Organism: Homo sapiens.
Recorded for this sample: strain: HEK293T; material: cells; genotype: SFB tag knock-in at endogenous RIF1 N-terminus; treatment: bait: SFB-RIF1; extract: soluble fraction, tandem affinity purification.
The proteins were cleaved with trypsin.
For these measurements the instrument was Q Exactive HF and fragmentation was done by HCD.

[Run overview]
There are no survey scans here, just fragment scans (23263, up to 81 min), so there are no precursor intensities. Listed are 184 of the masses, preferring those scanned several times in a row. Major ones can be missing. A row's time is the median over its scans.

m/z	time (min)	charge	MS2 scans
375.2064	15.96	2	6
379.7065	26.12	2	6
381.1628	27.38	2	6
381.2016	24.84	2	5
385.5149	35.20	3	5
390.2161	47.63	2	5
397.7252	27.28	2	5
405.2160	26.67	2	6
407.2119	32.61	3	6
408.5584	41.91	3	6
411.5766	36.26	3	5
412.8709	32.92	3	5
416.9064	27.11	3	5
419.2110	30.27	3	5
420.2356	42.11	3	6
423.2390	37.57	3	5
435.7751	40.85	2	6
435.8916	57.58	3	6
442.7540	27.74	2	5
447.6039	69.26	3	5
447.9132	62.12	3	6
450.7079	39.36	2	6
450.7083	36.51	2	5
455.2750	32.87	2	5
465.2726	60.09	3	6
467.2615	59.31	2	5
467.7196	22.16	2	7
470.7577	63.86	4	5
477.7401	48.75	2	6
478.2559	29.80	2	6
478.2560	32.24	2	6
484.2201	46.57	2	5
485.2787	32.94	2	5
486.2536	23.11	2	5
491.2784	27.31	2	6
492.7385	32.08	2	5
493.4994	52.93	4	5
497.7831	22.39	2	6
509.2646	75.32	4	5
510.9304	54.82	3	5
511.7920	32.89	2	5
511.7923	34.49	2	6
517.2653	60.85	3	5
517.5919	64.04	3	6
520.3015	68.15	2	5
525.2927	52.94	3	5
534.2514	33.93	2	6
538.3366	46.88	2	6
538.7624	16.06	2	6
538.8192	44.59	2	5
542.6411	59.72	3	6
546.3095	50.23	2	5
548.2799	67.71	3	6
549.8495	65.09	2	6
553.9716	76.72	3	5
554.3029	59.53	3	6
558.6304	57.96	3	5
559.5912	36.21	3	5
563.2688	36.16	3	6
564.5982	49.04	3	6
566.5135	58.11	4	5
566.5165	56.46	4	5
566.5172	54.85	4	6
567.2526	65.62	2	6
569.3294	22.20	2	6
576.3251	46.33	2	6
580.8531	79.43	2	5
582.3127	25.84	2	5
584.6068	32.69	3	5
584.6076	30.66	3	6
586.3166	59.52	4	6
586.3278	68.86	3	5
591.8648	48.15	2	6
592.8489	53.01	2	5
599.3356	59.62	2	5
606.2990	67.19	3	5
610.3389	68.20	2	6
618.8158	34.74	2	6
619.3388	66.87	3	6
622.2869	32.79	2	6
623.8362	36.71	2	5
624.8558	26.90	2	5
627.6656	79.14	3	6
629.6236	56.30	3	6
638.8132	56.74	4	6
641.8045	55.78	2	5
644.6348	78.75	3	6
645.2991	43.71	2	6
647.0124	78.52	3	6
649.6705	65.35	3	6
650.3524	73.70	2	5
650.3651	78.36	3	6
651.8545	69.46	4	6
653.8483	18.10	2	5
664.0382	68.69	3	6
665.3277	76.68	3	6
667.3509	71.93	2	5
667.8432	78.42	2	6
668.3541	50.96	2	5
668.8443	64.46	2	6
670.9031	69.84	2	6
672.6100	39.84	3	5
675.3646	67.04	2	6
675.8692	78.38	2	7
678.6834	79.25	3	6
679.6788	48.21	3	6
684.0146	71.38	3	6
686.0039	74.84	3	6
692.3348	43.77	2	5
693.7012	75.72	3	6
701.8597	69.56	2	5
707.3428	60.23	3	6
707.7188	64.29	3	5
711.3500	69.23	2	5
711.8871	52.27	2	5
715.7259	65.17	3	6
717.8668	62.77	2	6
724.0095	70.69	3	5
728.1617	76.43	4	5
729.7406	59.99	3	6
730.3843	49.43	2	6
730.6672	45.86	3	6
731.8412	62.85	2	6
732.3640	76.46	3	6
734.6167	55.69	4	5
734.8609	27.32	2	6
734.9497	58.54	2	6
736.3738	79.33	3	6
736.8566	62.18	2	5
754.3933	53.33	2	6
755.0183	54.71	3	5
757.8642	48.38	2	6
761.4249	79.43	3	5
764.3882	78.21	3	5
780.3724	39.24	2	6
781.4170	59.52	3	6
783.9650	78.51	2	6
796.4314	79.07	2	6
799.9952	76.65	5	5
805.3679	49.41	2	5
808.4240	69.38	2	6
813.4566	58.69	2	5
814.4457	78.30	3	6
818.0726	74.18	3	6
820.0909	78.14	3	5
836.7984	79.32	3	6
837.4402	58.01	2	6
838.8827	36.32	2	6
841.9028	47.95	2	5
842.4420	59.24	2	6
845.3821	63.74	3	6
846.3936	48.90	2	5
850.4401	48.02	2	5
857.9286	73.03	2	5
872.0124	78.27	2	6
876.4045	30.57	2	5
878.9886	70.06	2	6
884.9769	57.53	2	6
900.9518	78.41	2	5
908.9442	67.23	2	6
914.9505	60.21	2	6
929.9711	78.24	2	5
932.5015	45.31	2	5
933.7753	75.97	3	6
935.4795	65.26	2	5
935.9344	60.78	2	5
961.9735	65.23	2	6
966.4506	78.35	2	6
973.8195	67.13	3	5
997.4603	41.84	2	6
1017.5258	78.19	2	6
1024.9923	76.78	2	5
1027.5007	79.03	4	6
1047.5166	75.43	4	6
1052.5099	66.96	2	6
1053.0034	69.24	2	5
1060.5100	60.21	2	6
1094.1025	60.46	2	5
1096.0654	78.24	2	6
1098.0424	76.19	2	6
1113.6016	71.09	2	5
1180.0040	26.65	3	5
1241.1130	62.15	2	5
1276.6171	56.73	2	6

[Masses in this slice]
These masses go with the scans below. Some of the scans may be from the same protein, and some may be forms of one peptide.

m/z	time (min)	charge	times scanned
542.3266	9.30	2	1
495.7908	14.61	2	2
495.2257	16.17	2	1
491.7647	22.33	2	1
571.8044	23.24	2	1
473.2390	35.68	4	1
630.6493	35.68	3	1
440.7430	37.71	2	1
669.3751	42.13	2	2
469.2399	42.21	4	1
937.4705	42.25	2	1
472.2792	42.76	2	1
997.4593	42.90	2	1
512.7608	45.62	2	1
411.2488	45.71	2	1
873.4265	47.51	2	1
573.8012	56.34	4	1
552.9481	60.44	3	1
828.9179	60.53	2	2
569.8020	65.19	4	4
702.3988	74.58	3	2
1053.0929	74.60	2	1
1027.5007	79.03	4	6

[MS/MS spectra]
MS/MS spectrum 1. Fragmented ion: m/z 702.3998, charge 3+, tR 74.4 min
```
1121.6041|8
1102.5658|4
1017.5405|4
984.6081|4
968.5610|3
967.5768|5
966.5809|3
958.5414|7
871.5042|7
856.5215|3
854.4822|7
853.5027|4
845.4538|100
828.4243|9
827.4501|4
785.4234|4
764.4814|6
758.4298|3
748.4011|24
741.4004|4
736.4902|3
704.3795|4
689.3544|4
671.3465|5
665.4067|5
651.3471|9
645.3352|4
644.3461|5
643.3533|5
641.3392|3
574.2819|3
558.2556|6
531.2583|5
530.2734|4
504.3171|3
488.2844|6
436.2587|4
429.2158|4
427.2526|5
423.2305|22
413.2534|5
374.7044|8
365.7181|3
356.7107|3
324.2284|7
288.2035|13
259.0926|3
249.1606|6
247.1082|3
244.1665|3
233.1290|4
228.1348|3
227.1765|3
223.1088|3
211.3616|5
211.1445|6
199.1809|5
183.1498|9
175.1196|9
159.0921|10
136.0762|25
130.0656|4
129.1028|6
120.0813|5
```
Peak annotations: 175.12 is y1 +R | 288.20 is y2 +L | 488.28 is y4 +AE | 651.35 is y5 +Y | 748.40 is y6 +P | 374.70 is y6(2+) | 845.45 is y7 +P | 423.23 is y7(2+) | 958.54 is y8 +I | 1121.60 is y9 +Y | 645.34 is b5 | 758.43 is b6 +I | 871.50 is b7 +L | 436.26 is b7(2+) | 827.45 is y7-H2O | 828.42 is y7-NH3 | 530.27 is b4-H2O | 531.26 is b4-NH3 | 741.40 is b6-NH3 | 853.50 is b7-H2O | 854.48 is b7-NH3 | 427.25 is b7-H2O(2+) | 966.58 is b8-H2O | 183.15 is internal PI-CO | 199.18 is internal IL-CO | 211.14 is internal PI | 227.18 is internal IL | 324.23 is internal PIL | 429.22 is internal PPYA | 558.26 is internal PPYAE | 671.35 is internal PPYAEL | 136.08 is imm(Y)
ID: QYKQPILIYIPPYAELR, 0.99

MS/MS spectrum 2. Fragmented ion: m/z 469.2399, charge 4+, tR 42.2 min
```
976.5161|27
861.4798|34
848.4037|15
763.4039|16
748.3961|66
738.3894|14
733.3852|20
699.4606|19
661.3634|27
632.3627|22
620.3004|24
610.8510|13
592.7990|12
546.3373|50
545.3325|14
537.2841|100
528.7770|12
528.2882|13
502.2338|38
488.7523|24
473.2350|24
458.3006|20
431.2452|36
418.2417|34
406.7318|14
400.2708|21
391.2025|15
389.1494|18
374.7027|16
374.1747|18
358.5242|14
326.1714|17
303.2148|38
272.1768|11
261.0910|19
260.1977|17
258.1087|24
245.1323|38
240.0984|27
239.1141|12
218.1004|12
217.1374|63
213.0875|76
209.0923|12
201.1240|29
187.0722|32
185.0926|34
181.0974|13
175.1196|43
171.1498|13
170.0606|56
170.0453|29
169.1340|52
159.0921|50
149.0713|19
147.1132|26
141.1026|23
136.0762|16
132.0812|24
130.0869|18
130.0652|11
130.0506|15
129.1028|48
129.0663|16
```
Peak annotations: 147.11 is y1 +K | 303.21 is y2 +R | 418.24 is y3 +D | 546.34 is y4 +K | 661.36 is y5 +D | 748.40 is y6 +S | 374.70 is y6(2+) | 861.48 is y7 +L | 431.25 is y7(2+) | 976.52 is y8 +D | 488.75 is y8(2+) | 326.17 is y8(3+) | 537.28 is y9(2+) +P | 358.52 is y9(3+) | 245.13 is b2 +LM | 374.17 is b3 +E | 502.23 is b4 +Q | 129.10 is y1-H2O | 130.09 is y1-NH3 | 592.80 is y10-H2O(2+) | 217.14 is a2 | 185.09 is internal PD-CO | 187.07 is internal GE | 201.12 is internal LS | 213.09 is internal PD | 240.10 is internal EQ-H2O | 258.11 is internal EQ | 261.09 is internal ME | 389.15 is internal MEQ
ID: LMEQLGEPDLSDKDRK, 0.99

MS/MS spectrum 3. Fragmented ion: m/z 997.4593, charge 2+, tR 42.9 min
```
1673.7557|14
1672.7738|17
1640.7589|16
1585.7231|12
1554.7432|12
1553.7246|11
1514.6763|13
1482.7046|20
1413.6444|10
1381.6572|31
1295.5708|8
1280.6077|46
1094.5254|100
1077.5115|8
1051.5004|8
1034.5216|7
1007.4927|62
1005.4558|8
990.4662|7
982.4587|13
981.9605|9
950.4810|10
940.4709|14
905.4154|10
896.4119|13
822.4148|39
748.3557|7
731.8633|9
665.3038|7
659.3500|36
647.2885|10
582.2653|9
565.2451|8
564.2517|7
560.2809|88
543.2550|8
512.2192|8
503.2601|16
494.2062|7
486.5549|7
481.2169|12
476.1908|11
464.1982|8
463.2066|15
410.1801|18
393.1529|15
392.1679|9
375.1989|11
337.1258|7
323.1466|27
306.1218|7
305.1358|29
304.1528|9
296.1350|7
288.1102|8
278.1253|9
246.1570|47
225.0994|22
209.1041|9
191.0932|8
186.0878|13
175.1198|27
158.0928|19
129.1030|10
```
Peak annotations: -
ID: no reliable match

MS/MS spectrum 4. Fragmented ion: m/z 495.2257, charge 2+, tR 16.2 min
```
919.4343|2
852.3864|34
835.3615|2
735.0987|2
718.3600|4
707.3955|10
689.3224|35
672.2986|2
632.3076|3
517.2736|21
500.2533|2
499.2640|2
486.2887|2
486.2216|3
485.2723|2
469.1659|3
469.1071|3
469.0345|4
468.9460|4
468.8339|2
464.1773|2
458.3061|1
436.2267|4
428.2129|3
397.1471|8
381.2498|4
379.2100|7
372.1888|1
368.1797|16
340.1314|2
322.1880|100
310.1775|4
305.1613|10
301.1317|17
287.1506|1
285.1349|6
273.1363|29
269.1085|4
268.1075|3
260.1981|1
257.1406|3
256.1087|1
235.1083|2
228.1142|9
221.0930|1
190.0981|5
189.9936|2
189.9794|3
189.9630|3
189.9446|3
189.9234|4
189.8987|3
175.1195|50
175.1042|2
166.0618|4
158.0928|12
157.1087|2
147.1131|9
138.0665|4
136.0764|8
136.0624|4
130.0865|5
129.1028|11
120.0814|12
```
Peak annotations: 175.12 is y1 +R | 517.27 is y4 +QVD | 632.31 is y5 +D | 689.32 is y6 +G | 852.39 is y7 +Y | 301.13 is b2 +HY | 157.11 is y1-H2O | 158.09 is y1-NH3 | 372.19 is y3-NH3 | 499.26 is y4-H2O | 672.30 is y6-NH3 | 835.36 is y7-NH3 | 273.14 is a2 | 486.22 is prec-H2O(2+) | 221.09 is internal YG | 464.18 is internal YGDQ | 136.08 is imm(Y)
ID: HYGDQVDR, 0.99

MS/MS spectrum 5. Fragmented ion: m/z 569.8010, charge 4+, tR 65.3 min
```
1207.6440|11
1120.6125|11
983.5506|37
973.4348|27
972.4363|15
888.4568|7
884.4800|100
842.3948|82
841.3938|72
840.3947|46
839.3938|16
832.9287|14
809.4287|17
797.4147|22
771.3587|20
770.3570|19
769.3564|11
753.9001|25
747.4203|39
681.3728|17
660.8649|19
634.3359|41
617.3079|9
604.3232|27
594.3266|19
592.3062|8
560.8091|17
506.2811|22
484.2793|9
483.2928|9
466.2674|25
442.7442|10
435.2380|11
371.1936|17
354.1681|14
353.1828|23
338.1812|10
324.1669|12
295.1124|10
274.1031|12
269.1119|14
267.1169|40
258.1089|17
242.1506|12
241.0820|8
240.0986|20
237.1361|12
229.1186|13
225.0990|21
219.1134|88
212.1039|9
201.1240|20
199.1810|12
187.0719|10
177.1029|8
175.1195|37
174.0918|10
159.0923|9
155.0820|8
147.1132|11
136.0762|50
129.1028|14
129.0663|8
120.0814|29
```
Peak annotations: 175.12 is y1 +R | 506.28 is y4 +SML | 634.34 is y5 +Q | 747.42 is y6 +I | 884.48 is y7 +H | 442.74 is y7(2+) | 983.55 is y8 +V | 1120.61 is y9 +H | 560.81 is y9(2+) | 1207.64 is y10 +S | 604.32 is y10(2+) | 660.86 is y11(2+) +L | 753.90 is y13(2+) +GE | 797.41 is y14(2+) +S | 832.93 is y15(2+) +A | 258.11 is b2 +QE | 371.19 is b3 +I | 484.28 is b4 +L | 617.31 is y5-NH3 | 888.46 is y16-NH3(2+) | 240.10 is b2-H2O | 241.08 is b2-NH3 | 353.18 is b3-H2O | 354.17 is b3-NH3 | 466.27 is b4-H2O | 594.33 is b5-H2O | 187.07 is internal GE | 201.12 is internal LS | 225.10 is internal SH | 237.14 is internal HV | 242.15 is internal LQ | 274.10 is internal SGE | 324.17 is internal SHV | 338.18 is internal LSH
ID: QEILQASGELSHVHIQSMLR, 0.99

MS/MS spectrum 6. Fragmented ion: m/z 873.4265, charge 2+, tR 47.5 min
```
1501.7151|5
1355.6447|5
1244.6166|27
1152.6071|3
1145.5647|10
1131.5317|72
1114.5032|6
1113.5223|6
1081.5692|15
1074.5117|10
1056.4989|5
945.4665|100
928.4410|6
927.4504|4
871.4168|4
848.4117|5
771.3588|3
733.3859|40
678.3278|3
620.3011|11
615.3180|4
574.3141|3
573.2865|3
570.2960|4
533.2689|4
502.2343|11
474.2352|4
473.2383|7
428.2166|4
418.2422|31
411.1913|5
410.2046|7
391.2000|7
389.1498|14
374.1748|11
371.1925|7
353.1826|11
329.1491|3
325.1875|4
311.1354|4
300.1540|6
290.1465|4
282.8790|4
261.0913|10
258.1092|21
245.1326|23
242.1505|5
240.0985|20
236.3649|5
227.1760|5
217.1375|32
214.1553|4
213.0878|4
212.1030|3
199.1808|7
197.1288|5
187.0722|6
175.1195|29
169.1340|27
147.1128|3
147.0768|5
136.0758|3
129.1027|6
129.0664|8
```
Against scan 2, the neutral mass is about 128.09 Da lighter. The peaks in common include scan 2's b2, b3 and b4. Moved by the same mass: scan 2's y2 to 175.12 (y1 here), y3 to 290.15 (y2 here), y4 to 418.24 (y3 here), y5 to 533.27 (y4 here), y6 to 620.30 (y5 here).
Peak annotations: 175.12 is y1 +R | 290.15 is y2 +D | 418.24 is y3 +K | 533.27 is y4 +D | 620.30 is y5 +S | 733.39 is y6 +L | 848.41 is y7 +D | 945.47 is y8 +P | 473.24 is y8(2+) | 1074.51 is y9 +E | 1131.53 is y10 +G | 1244.62 is y11 +L | 1501.72 is y13 +EQ | 245.13 is b2 +LM | 374.17 is b3 +E | 502.23 is b4 +Q | 615.32 is b5 +L | 927.45 is y8-H2O | 928.44 is y8-NH3 | 1056.50 is y9-H2O | 1113.52 is y10-H2O | 1114.50 is y10-NH3 | 1355.64 is y12-NH3 | 678.33 is y12-NH3(2+) | 217.14 is a2 | 187.07 is internal GE | 213.09 is internal PD | 214.16 is internal QL-CO | 240.10 is internal EQ-H2O | 242.15 is internal QL | 258.11 is internal EQ | 261.09 is internal ME | 300.15 is internal LGE | 353.18 is internal EQL-H2O | 371.19 is internal EQL | 389.15 is internal MEQ | 428.22 is internal EQLG
ID: LMEQLGEPDLSDKDR, 0.99

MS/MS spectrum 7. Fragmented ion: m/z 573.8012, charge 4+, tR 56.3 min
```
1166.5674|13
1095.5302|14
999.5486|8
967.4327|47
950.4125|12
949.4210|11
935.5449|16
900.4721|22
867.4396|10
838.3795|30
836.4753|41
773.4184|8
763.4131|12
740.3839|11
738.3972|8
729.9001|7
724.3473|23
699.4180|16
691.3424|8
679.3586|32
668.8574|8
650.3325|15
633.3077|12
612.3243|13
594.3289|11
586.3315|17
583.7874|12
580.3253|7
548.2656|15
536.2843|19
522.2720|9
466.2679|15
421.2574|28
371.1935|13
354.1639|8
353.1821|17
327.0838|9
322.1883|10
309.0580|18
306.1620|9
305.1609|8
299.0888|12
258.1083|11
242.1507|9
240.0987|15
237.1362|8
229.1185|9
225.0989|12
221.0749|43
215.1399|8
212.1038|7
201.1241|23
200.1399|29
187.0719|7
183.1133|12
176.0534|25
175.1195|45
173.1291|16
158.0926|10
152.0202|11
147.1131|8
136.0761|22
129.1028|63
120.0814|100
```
Relative to scan 5, this peptide measures about 16.00 Da heavier. Recurring here: that scan's b2, b3 and y1. Shifted by that mass: that scan's y4 to 522.27, y5 to 650.33, y6 to 763.41, y7 to 900.47, y8 to 999.55.
Peak annotations: 175.12 is y1 +R | 522.27 is y4 +SM[+15.9949]L | 650.33 is y5 +Q | 763.41 is y6 +I | 900.47 is y7 +H | 999.55 is y8 +V | 668.86 is y11(2+) +LSH | 258.11 is b2 +QE | 371.19 is b3 +I | 158.09 is y1-NH3 | 586.33 is y5-CH4SO | 633.31 is y5-NH3 | 699.42 is y6-CH4SO | 836.48 is y7-CH4SO | 935.54 is y8-CH4SO | 240.10 is b2-H2O | 353.18 is b3-H2O | 354.16 is b3-NH3 | 466.27 is b4-H2O | 594.33 is b5-H2O
ID: QEILQASGELSHVHIQSM[+15.9949]LR, 0.99

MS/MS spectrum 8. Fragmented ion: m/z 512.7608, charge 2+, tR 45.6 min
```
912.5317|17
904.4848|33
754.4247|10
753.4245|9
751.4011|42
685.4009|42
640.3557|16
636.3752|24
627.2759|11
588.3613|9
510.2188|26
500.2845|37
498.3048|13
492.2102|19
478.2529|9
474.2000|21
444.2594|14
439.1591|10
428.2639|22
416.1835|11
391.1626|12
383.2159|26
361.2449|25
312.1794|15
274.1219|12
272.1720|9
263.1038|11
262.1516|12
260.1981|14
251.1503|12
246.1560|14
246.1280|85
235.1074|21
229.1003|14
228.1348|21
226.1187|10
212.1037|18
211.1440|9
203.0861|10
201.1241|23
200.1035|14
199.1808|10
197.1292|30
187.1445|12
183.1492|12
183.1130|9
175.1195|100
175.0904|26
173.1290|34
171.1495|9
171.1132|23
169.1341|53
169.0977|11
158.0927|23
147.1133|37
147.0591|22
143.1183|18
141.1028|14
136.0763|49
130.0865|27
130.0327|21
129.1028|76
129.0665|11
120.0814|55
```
Peak annotations: 147.11 is y1 +K | 260.20 is y2 +L | 361.24 is y3 +T | 636.38 is y5 +FQ | 751.40 is y6 +D | 274.12 is b2 +C[+71.0371]V | 129.10 is y1-H2O | 130.09 is y1-NH3 | 147.06 is a1 | 246.13 is a2 | 391.16 is internal DFQ | 492.21 is internal DFQT | 120.08 is imm(F)
ID: C[+71.0371]VDFQTLK, 0.90

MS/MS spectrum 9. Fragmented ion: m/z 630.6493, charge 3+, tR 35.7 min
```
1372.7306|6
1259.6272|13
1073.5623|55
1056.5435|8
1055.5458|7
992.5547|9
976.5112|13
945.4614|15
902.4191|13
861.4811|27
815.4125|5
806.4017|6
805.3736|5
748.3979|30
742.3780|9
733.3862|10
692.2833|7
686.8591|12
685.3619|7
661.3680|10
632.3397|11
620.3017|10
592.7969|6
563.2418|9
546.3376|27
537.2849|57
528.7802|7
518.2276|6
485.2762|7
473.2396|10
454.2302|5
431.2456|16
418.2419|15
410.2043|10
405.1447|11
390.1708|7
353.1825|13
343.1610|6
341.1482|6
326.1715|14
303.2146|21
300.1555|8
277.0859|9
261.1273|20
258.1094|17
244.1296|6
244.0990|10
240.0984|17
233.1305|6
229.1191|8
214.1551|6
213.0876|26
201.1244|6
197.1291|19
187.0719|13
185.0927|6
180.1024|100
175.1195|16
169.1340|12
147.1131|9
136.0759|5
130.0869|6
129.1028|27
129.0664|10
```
Relative to scan 2, this peptide measures about 16.00 Da heavier. The peaks in common include that scan's y3, y4, y5, y6, y7, y7(2+), y8 and y9(2+). Moved by the same mass: scan 2's b2 to 261.13, b3 to 390.17, b4 to 518.23.
Peak annotations: 147.11 is y1 +K | 303.21 is y2 +R | 418.24 is y3 +D | 546.34 is y4 +K | 661.37 is y5 +D | 748.40 is y6 +S | 861.48 is y7 +L | 431.25 is y7(2+) | 976.51 is y8 +D | 1073.56 is y9 +P | 537.28 is y9(2+) | 1259.63 is y11 +GE | 686.86 is y12(2+) +L | 815.41 is y14(2+) +EQ | 261.13 is b2 +LM[+15.9949] | 390.17 is b3 +E | 518.23 is b4 +Q | 129.10 is y1-H2O | 130.09 is y1-NH3 | 1055.55 is y9-H2O | 1056.54 is y9-NH3 | 592.80 is y10-H2O(2+) | 742.38 is y13-NH3(2+) | 806.40 is y14-H2O(2+) | 197.13 is b2-CH4SO | 326.17 is b3-CH4SO | 454.23 is b4-CH4SO | 233.13 is a2 | 185.09 is internal PD-CO | 187.07 is internal GE | 201.12 is internal LS | 213.09 is internal PD | 229.12 is internal DL | 240.10 is internal EQ-H2O | 244.13 is internal DK | 258.11 is internal EQ | 277.09 is internal M[+15.9949]E | 300.16 is internal LGE | 405.14 is internal M[+15.9949]EQ
ID: LM[+15.9949]EQLGEPDLSDKDRK, 0.99

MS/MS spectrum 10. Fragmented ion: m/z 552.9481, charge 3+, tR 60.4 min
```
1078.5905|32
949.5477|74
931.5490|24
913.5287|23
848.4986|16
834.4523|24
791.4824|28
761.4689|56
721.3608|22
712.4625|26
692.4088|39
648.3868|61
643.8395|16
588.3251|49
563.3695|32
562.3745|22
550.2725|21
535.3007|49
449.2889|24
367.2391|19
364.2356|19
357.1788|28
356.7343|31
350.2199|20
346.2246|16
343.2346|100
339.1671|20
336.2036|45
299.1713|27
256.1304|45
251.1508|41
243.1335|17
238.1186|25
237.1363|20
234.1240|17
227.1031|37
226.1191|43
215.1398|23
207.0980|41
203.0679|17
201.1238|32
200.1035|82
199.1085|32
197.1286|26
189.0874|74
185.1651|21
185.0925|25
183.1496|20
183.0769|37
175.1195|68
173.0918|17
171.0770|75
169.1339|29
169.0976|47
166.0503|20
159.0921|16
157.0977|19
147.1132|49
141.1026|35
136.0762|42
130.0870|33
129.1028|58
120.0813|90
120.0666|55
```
Peak annotations: 120.07 is y1 +T | 207.10 is y2 +S | 200.10 is b2 +AQ | 299.17 is b3 +V | 535.30 is b5 +VH | 648.39 is b6 +L | 761.47 is b7 +L | 848.50 is b8 +S | 949.55 is b9 +T | 189.09 is y2-H2O | 357.18 is y4-H2O | 183.08 is b2-NH3 | 238.12 is internal SPA-H2O | 256.13 is internal SPA | 336.20 is internal VVH | 350.22 is internal VHL | 364.24 is internal HLL | 449.29 is internal VVHL
ID: AQVVHLLSTMDSPAST, 0.99

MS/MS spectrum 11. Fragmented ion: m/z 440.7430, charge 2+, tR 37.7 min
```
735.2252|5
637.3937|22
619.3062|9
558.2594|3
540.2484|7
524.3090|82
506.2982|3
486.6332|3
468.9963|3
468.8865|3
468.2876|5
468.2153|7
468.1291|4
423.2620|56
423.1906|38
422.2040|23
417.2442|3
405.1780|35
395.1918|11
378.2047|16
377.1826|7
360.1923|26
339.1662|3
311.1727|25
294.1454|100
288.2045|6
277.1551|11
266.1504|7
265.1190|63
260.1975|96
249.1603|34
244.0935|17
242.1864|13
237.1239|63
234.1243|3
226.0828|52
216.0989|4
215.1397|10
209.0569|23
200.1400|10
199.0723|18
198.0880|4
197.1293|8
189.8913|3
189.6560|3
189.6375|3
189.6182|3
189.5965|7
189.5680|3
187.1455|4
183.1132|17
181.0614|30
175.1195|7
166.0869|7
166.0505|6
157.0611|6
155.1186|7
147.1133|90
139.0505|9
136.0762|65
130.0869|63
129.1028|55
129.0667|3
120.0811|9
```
Peak annotations: 147.11 is y1 +K | 260.20 is y2 +L | 423.26 is y3 +Y | 524.31 is y4 +T | 637.39 is y5 +I | 244.09 is b2 +EN | 129.10 is y1-H2O | 130.09 is y1-NH3 | 242.19 is y2-H2O | 506.30 is y4-H2O | 226.08 is b2-H2O | 339.17 is b3-H2O | 216.10 is a2 | 187.15 is internal IT-CO | 197.13 is internal IT-H2O | 215.14 is internal IT | 237.12 is internal TY-CO | 249.16 is internal YL-CO | 265.12 is internal TY | 277.16 is internal YL | 360.19 is internal ITY-H2O | 378.20 is internal ITY | 136.08 is imm(Y)
ID: ENITYLK, 0.98

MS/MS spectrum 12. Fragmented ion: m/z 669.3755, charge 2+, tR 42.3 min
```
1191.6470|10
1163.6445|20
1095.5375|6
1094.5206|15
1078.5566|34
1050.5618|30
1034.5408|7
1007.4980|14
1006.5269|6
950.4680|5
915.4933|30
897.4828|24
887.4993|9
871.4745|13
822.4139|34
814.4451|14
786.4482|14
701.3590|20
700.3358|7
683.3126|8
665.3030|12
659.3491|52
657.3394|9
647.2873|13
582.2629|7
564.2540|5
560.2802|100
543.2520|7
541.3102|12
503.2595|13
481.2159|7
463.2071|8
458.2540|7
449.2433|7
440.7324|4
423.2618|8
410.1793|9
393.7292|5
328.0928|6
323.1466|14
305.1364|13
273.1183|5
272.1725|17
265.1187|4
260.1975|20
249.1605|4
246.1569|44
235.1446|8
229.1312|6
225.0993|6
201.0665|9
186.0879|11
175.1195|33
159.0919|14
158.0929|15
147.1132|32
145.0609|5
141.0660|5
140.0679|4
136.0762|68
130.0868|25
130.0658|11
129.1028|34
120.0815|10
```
Relative to scan 11, the neutral mass is about 457.26 Da heavier. Recurring here: that scan's y1, y2 and y3. Shifted by that mass: scan 11's b2 to 701.36 (b6 here).
Peak annotations: 147.11 is y1 +K | 260.20 is y2 +L | 423.26 is y3 +Y | 701.36 is b6 | 814.45 is b7 +I | 915.49 is b8 +T | 458.25 is b8(2+) | 1078.56 is b9 +Y | 1191.65 is b10 +L | 129.10 is y1-H2O | 130.09 is y1-NH3 | 897.48 is b8-H2O | 449.24 is b8-H2O(2+) | 786.45 is a7 | 887.50 is a8 | 1050.56 is a9 | 1163.64 is a10 | 136.08 is imm(Y)
ID: STIRENITYLK, 0.99

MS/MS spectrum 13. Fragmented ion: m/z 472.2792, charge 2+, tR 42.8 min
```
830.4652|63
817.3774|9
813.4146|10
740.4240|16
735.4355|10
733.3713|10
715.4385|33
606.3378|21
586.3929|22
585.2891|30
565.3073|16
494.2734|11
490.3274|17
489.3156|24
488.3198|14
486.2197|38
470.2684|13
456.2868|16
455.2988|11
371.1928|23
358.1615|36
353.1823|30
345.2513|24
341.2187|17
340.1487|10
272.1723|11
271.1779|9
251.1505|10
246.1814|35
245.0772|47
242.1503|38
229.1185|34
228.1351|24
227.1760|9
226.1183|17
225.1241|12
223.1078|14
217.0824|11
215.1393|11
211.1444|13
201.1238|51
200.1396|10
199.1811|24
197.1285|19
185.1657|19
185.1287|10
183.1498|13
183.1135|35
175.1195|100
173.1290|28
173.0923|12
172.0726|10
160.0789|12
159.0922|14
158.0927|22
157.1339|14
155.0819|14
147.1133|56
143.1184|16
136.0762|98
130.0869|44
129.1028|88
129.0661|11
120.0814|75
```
Peak annotations: 147.11 is y1 +K | 246.18 is y2 +V | 345.25 is y3 +V | 586.39 is y5 +LQ | 715.44 is y6 +E | 830.47 is y7 +D | 229.12 is b2 +ID | 358.16 is b3 +E | 129.10 is y1-H2O | 130.09 is y1-NH3 | 455.30 is y4-H2O | 456.29 is y4-NH3 | 340.15 is b3-H2O | 201.12 is a2 | 341.22 is internal LQV | 353.18 is internal ELQ-H2O | 371.19 is internal ELQ | 486.22 is internal DELQ
ID: IDELQVVK, 0.99

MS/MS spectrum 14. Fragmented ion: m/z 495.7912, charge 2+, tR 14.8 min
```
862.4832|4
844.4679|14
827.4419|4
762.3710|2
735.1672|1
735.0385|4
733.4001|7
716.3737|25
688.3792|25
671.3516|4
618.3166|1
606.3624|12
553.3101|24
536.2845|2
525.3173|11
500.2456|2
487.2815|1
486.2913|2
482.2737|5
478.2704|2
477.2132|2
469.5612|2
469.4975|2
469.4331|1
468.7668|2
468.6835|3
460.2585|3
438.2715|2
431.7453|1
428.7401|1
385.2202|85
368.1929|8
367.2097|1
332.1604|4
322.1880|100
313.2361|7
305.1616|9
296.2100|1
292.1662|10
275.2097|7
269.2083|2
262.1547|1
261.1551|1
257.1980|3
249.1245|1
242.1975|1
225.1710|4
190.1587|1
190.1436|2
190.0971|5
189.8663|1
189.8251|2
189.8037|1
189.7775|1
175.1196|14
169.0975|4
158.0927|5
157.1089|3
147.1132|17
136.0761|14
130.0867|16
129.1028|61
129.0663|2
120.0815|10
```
Peak annotations: 147.11 is y1 +K | 275.21 is y2 +K | 438.27 is y3 +Y | 606.36 is y5 +PA | 385.22 is b3 +RID | 482.27 is b4 +P | 553.31 is b5 +A | 716.37 is b6 +Y | 844.47 is b7 +K | 129.10 is y1-H2O | 130.09 is y1-NH3 | 257.20 is y2-H2O | 367.21 is b3-H2O | 368.19 is b3-NH3 | 536.28 is b5-NH3 | 827.44 is b7-NH3 | 242.20 is a2 | 525.32 is a5 | 688.38 is a6 | 487.28 is prec-NH3(2+) | 169.10 is internal PA | 292.17 is internal YK | 332.16 is internal PAY | 460.26 is internal PAYK | 136.08 is imm(Y)
ID: RIDPAYKK, 0.99

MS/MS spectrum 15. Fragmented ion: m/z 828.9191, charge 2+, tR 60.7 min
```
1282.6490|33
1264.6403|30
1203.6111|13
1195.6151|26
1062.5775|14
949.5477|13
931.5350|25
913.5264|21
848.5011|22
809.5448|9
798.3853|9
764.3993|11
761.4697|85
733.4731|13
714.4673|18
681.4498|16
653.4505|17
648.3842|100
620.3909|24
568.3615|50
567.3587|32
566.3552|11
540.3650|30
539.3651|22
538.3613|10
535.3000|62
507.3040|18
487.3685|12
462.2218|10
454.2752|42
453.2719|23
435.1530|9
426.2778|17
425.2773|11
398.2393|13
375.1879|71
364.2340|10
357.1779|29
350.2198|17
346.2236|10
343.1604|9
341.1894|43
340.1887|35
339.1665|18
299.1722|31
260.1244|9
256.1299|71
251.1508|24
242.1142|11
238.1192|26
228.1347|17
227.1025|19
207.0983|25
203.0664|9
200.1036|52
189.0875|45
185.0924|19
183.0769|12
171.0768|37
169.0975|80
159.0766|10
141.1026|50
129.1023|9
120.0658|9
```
The same neutral mass as scan 10, in a different charge state and at about the same time. Shared peaks include scan 10's b3, b5, b6, b7, b8, b9, y1 and y2.
Peak annotations: 120.07 is y1 +T | 207.10 is y2 +S | 375.19 is y4 +PA | 462.22 is y5 +S | 200.10 is b2 +AQ | 299.17 is b3 +V | 398.24 is b4 +V | 535.30 is b5 +H | 648.38 is b6 +L | 761.47 is b7 +L | 848.50 is b8 +S | 949.55 is b9 +T | 1195.62 is b11 +MD | 1282.65 is b12 +S | 189.09 is y2-H2O | 260.12 is y3-H2O | 357.18 is y4-H2O | 183.08 is b2-NH3 | 931.54 is b9-H2O | 1062.58 is b10-H2O | 1264.64 is b12-H2O | 507.30 is a5 | 620.39 is a6 | 733.47 is a7 | 141.10 is internal PA-CO | 159.08 is internal AS | 169.10 is internal PA | 185.09 is internal SP | 203.07 is internal DS | 228.13 is internal QV | 238.12 is internal SPA-H2O | 251.15 is internal HL | 256.13 is internal SPA | 343.16 is internal SPAS | 350.22 is internal VHL | 364.23 is internal HLL | 435.15 is internal STMD
ID: AQVVHLLSTMDSPAST, 0.99

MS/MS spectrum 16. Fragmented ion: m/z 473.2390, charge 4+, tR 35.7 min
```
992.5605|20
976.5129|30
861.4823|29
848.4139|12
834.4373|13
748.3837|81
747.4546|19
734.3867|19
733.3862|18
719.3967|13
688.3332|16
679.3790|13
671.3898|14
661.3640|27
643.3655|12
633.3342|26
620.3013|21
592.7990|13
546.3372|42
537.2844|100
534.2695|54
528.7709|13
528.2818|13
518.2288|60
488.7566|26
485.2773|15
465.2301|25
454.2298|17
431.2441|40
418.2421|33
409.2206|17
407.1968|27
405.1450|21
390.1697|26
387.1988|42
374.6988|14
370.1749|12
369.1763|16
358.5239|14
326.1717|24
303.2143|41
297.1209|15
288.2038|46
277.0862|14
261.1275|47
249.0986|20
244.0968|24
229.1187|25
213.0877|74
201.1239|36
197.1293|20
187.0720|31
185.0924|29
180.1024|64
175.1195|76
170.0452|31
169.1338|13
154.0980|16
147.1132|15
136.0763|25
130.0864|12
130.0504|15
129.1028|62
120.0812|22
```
The same neutral mass as scan 9, at another charge and at about the same time. Recurring here: that scan's y2, y3, y4, y5, y7, y7(2+), y8 and y9(2+).
Peak annotations: 147.11 is y1 +K | 303.21 is y2 +R | 418.24 is y3 +D | 546.34 is y4 +K | 661.36 is y5 +D | 374.70 is y6(2+) +S | 861.48 is y7 +L | 431.24 is y7(2+) | 976.51 is y8 +D | 488.76 is y8(2+) | 326.17 is y8(3+) | 537.28 is y9(2+) +P | 358.52 is y9(3+) | 261.13 is b2 +LM[+15.9949] | 390.17 is b3 +E | 518.23 is b4 +Q | 688.33 is b6 +LG | 129.10 is y1-H2O | 130.09 is y1-NH3 | 528.28 is y9-H2O(2+) | 528.77 is y9-NH3(2+) | 592.80 is y10-H2O(2+) | 197.13 is b2-CH4SO | 454.23 is b4-CH4SO | 405.15 is internal M[+15.9949]EQ
ID: LM[+15.9949]EQLGEPDLSDKDRK, 0.99

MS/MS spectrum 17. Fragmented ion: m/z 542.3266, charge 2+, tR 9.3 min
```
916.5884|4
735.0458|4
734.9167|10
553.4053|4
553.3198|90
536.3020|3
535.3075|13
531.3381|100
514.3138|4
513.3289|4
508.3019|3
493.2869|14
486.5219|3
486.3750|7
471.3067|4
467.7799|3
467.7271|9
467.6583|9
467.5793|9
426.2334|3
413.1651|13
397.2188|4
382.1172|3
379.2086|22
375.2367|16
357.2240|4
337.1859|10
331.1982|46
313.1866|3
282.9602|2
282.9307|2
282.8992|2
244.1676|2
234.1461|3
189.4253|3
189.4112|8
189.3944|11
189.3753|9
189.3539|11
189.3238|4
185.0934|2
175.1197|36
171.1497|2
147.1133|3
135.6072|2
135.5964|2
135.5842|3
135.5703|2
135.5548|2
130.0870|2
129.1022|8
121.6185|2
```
Peak annotations: -
ID: no reliable match

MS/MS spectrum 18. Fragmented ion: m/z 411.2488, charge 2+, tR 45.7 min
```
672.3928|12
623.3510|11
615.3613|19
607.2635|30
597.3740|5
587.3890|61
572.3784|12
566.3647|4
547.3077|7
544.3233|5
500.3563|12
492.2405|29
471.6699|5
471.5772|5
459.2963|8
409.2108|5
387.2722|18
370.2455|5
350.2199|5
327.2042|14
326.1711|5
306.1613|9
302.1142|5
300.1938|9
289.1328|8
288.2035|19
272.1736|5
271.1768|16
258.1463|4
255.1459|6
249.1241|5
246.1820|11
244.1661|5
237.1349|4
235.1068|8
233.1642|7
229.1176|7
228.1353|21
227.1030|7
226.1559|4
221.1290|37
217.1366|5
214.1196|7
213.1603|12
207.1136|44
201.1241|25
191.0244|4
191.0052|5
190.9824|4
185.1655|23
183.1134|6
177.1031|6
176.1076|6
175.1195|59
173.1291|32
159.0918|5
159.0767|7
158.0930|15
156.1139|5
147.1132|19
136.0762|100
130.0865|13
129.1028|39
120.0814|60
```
Peak annotations: 175.12 is y1 +R | 288.20 is y2 +I | 387.27 is y3 +V | 500.36 is y4 +I | 587.39 is y5 +S | 235.11 is b2 +AY | 158.09 is y1-NH3 | 271.18 is y2-NH3 | 370.25 is y3-NH3 | 207.11 is a2 | 300.19 is internal SIV | 136.08 is imm(Y)
ID: AYSIVIR, 0.99

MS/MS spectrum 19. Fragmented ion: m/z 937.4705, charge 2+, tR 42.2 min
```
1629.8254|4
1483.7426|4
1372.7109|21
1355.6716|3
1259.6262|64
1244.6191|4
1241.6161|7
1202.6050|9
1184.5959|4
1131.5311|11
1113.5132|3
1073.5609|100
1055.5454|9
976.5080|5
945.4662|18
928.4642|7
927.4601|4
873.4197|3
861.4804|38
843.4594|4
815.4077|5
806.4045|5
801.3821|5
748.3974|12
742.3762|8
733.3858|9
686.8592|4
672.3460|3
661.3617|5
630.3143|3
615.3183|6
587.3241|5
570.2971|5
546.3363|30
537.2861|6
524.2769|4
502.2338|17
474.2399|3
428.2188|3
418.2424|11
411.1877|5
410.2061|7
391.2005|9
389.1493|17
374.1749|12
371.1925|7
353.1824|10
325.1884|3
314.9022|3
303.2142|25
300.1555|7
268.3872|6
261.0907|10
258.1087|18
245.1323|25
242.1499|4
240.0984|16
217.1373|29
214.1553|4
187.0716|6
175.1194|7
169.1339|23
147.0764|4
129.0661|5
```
The same neutral mass as scan 2, at another charge and at about the same time. Recurring here: that scan's y2, y3, y4, y5, y6, y7, y8 and y9(2+).
Peak annotations: 303.21 is y2 +RK | 418.24 is y3 +D | 546.34 is y4 +K | 661.36 is y5 +D | 748.40 is y6 +S | 861.48 is y7 +L | 976.51 is y8 +D | 1073.56 is y9 +P | 537.29 is y9(2+) | 1202.61 is y10 +E | 1259.63 is y11 +G | 630.31 is y11(2+) | 1372.71 is y12 +L | 686.86 is y12(2+) | 1629.83 is y14 +EQ | 815.41 is y14(2+) | 245.13 is b2 +LM | 374.17 is b3 +E | 502.23 is b4 +Q | 615.32 is b5 +L | 672.35 is b6 +G | 801.38 is b7 +E | 1055.55 is y9-H2O | 1184.60 is y10-H2O | 1241.62 is y11-H2O | 1355.67 is y12-NH3 | 1483.74 is y13-NH3 | 742.38 is y13-NH3(2+) | 806.40 is y14-H2O(2+) | 217.14 is a2 | 474.24 is a4 | 587.32 is a5 | 928.46 is prec-H2O(2+) | 187.07 is internal GE | 214.16 is internal QL-CO | 240.10 is internal EQ-H2O | 242.15 is internal QL | 258.11 is internal EQ | 261.09 is internal ME | 300.16 is internal LGE | 353.18 is internal EQL-H2O | 371.19 is internal EQL | 389.15 is internal MEQ
ID: LMEQLGEPDLSDKDRK, 0.99

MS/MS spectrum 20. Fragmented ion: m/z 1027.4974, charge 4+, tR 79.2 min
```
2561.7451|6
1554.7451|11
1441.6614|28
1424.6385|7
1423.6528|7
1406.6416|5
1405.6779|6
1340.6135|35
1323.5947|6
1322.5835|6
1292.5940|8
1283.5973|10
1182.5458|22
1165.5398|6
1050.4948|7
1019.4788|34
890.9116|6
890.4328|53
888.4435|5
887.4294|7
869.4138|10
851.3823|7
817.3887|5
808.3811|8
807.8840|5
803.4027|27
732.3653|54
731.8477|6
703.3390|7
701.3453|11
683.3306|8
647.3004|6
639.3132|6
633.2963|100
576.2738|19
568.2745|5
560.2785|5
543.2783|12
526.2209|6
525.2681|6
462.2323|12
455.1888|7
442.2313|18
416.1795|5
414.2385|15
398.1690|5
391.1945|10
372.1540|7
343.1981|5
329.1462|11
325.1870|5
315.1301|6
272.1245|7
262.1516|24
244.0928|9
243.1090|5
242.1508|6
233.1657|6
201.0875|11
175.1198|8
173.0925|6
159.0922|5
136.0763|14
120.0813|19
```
Peak annotations: -
ID: not identified

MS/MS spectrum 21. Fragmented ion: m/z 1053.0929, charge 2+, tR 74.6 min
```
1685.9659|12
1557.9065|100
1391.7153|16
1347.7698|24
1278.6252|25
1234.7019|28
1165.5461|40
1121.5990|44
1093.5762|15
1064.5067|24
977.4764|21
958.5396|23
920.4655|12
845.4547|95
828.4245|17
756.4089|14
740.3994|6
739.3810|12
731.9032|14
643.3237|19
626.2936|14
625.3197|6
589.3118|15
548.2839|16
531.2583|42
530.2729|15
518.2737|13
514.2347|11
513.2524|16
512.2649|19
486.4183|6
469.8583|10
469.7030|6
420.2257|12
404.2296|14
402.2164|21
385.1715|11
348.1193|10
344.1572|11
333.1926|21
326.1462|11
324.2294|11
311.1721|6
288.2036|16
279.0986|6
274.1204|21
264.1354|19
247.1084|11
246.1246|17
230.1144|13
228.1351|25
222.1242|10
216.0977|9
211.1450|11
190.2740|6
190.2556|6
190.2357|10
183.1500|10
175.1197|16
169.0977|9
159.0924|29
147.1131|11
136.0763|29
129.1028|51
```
Same neutral mass as scan 1, in a different charge state and at about the same time. Shared peaks include scan 1's y1, y2, y7, y8 and y9.
Peak annotations: 175.12 is y1 +R | 288.20 is y2 +L | 845.45 is y7 | 958.54 is y8 +I | 1121.60 is y9 +Y | 1347.77 is y11 +LI | 1557.91 is y13 +PI | 1685.97 is y14 +Q | 420.23 is b3 +QYK | 548.28 is b4 +Q | 828.42 is y7-NH3 | 274.12 is b2-H2O | 402.22 is b3-H2O | 530.27 is b4-H2O | 531.26 is b4-NH3 | 264.14 is a2 | 183.15 is internal PI-CO | 211.15 is internal PI | 324.23 is internal PIL | 136.08 is imm(Y)
ID: QYKQPILIYIPPYAELR, 0.99

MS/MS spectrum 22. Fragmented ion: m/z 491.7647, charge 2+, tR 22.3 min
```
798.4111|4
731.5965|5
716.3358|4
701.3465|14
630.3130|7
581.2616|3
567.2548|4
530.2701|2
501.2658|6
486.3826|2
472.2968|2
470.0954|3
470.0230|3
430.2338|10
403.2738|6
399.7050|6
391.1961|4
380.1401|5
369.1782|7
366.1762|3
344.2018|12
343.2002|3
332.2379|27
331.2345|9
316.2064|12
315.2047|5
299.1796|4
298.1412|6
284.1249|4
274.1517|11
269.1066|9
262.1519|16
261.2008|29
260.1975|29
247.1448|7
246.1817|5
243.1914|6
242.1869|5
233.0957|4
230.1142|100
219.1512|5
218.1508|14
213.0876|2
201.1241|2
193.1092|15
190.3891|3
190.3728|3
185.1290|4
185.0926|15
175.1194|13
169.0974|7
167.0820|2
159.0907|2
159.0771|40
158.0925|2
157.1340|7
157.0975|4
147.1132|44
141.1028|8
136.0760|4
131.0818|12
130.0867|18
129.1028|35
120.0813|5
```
Peak annotations: 147.11 is y1 +K | 218.15 is y2 +A | 430.23 is y4 +PD | 501.27 is y5 +A | 630.31 is y6 +E | 701.35 is y7 +A | 798.41 is y8 +P | 399.71 is y8(2+) | 185.13 is b2 +IA | 129.10 is y1-H2O | 130.09 is y1-NH3 | 201.12 is y2-NH3 | 391.20 is y8-NH3(2+) | 157.13 is a2 | 284.12 is internal APD | 298.14 is internal PAE | 369.18 is internal APAE | 581.26 is internal PAEAPD
ID: IAPAEAPDAK, 0.99

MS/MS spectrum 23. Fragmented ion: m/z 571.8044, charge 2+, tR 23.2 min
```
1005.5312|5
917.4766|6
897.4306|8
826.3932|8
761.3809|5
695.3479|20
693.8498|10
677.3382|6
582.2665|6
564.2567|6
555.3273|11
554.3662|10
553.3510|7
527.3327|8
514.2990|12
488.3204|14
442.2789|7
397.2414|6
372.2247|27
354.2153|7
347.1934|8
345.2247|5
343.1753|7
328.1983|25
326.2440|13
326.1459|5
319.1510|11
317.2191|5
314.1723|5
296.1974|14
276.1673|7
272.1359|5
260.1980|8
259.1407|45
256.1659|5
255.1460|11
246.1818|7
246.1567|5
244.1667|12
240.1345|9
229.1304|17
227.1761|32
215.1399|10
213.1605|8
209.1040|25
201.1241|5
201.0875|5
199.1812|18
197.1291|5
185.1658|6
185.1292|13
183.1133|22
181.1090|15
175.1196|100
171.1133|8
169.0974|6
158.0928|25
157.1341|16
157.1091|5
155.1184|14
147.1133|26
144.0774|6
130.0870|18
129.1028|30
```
Peak annotations: 147.11 is y1 +K | 246.18 is y2 +V | 317.22 is y3 +A | 1005.53 is y10 | 209.10 is b2 +HA | 582.27 is b6 | 695.35 is b7 +I | 826.39 is b8 +M | 897.43 is b9 +A | 129.10 is y1-H2O | 130.09 is y1-NH3 | 917.48 is y9-NH3 | 319.15 is b3-H2O | 564.26 is b6-H2O | 677.34 is b7-H2O | 181.11 is a2
ID: HAQSGTIMAVK, 0.99

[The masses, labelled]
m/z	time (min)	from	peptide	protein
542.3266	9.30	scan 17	unknown	-
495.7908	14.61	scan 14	RIDPAYKK	ACACB
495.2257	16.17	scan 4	HYGDQVDR	ELAC2
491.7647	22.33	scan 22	IAPAEAPDAK	IGF2BP3
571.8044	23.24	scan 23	HAQSGTIMAVK	MAP2K3
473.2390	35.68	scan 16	LM[+15.9949]EQLGEPDLSDKDRK	ACACB
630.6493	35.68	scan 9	LM[+15.9949]EQLGEPDLSDKDRK	ACACB
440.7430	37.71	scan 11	ENITYLK	ACACB
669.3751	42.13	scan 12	STIRENITYLK	ACACB
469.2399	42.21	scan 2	LMEQLGEPDLSDKDRK	ACACB
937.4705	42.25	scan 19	LMEQLGEPDLSDKDRK	ACACB
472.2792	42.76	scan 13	IDELQVVK	UBR5
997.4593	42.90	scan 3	unknown	-
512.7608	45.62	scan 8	C[+71.0371]VDFQTLK	MCM5
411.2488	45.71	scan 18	AYSIVIR	UBR5
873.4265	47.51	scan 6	LMEQLGEPDLSDKDR	ACACB
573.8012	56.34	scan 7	QEILQASGELSHVHIQSM[+15.9949]LR	ACACB
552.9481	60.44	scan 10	AQVVHLLSTMDSPAST	ACACB
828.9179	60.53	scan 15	AQVVHLLSTMDSPAST	ACACB
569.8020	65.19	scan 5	QEILQASGELSHVHIQSMLR	ACACB
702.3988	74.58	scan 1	QYKQPILIYIPPYAELR	ACACB
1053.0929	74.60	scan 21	QYKQPILIYIPPYAELR	ACACB
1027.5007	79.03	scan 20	unknown	-

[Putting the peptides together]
- Scans 1, 2, 5, 6, 7, 9, 10, 11, 12, 14, 15, 16, 19 and 21: 8 peptides of Acetyl-CoA carboxylase 2 (ACACB, O00763). These scans cover residues 2184-2200, 2250-2273, 2341-2360, 2397-2407 and 2443-2458 of its 2458 residues.
- Scans 13 and 18: 2 peptides of E3 ubiquitin-protein ligase UBR5 (UBR5, O95071). These scans cover residues 713-720 and 1787-1793 of its 2799 residues.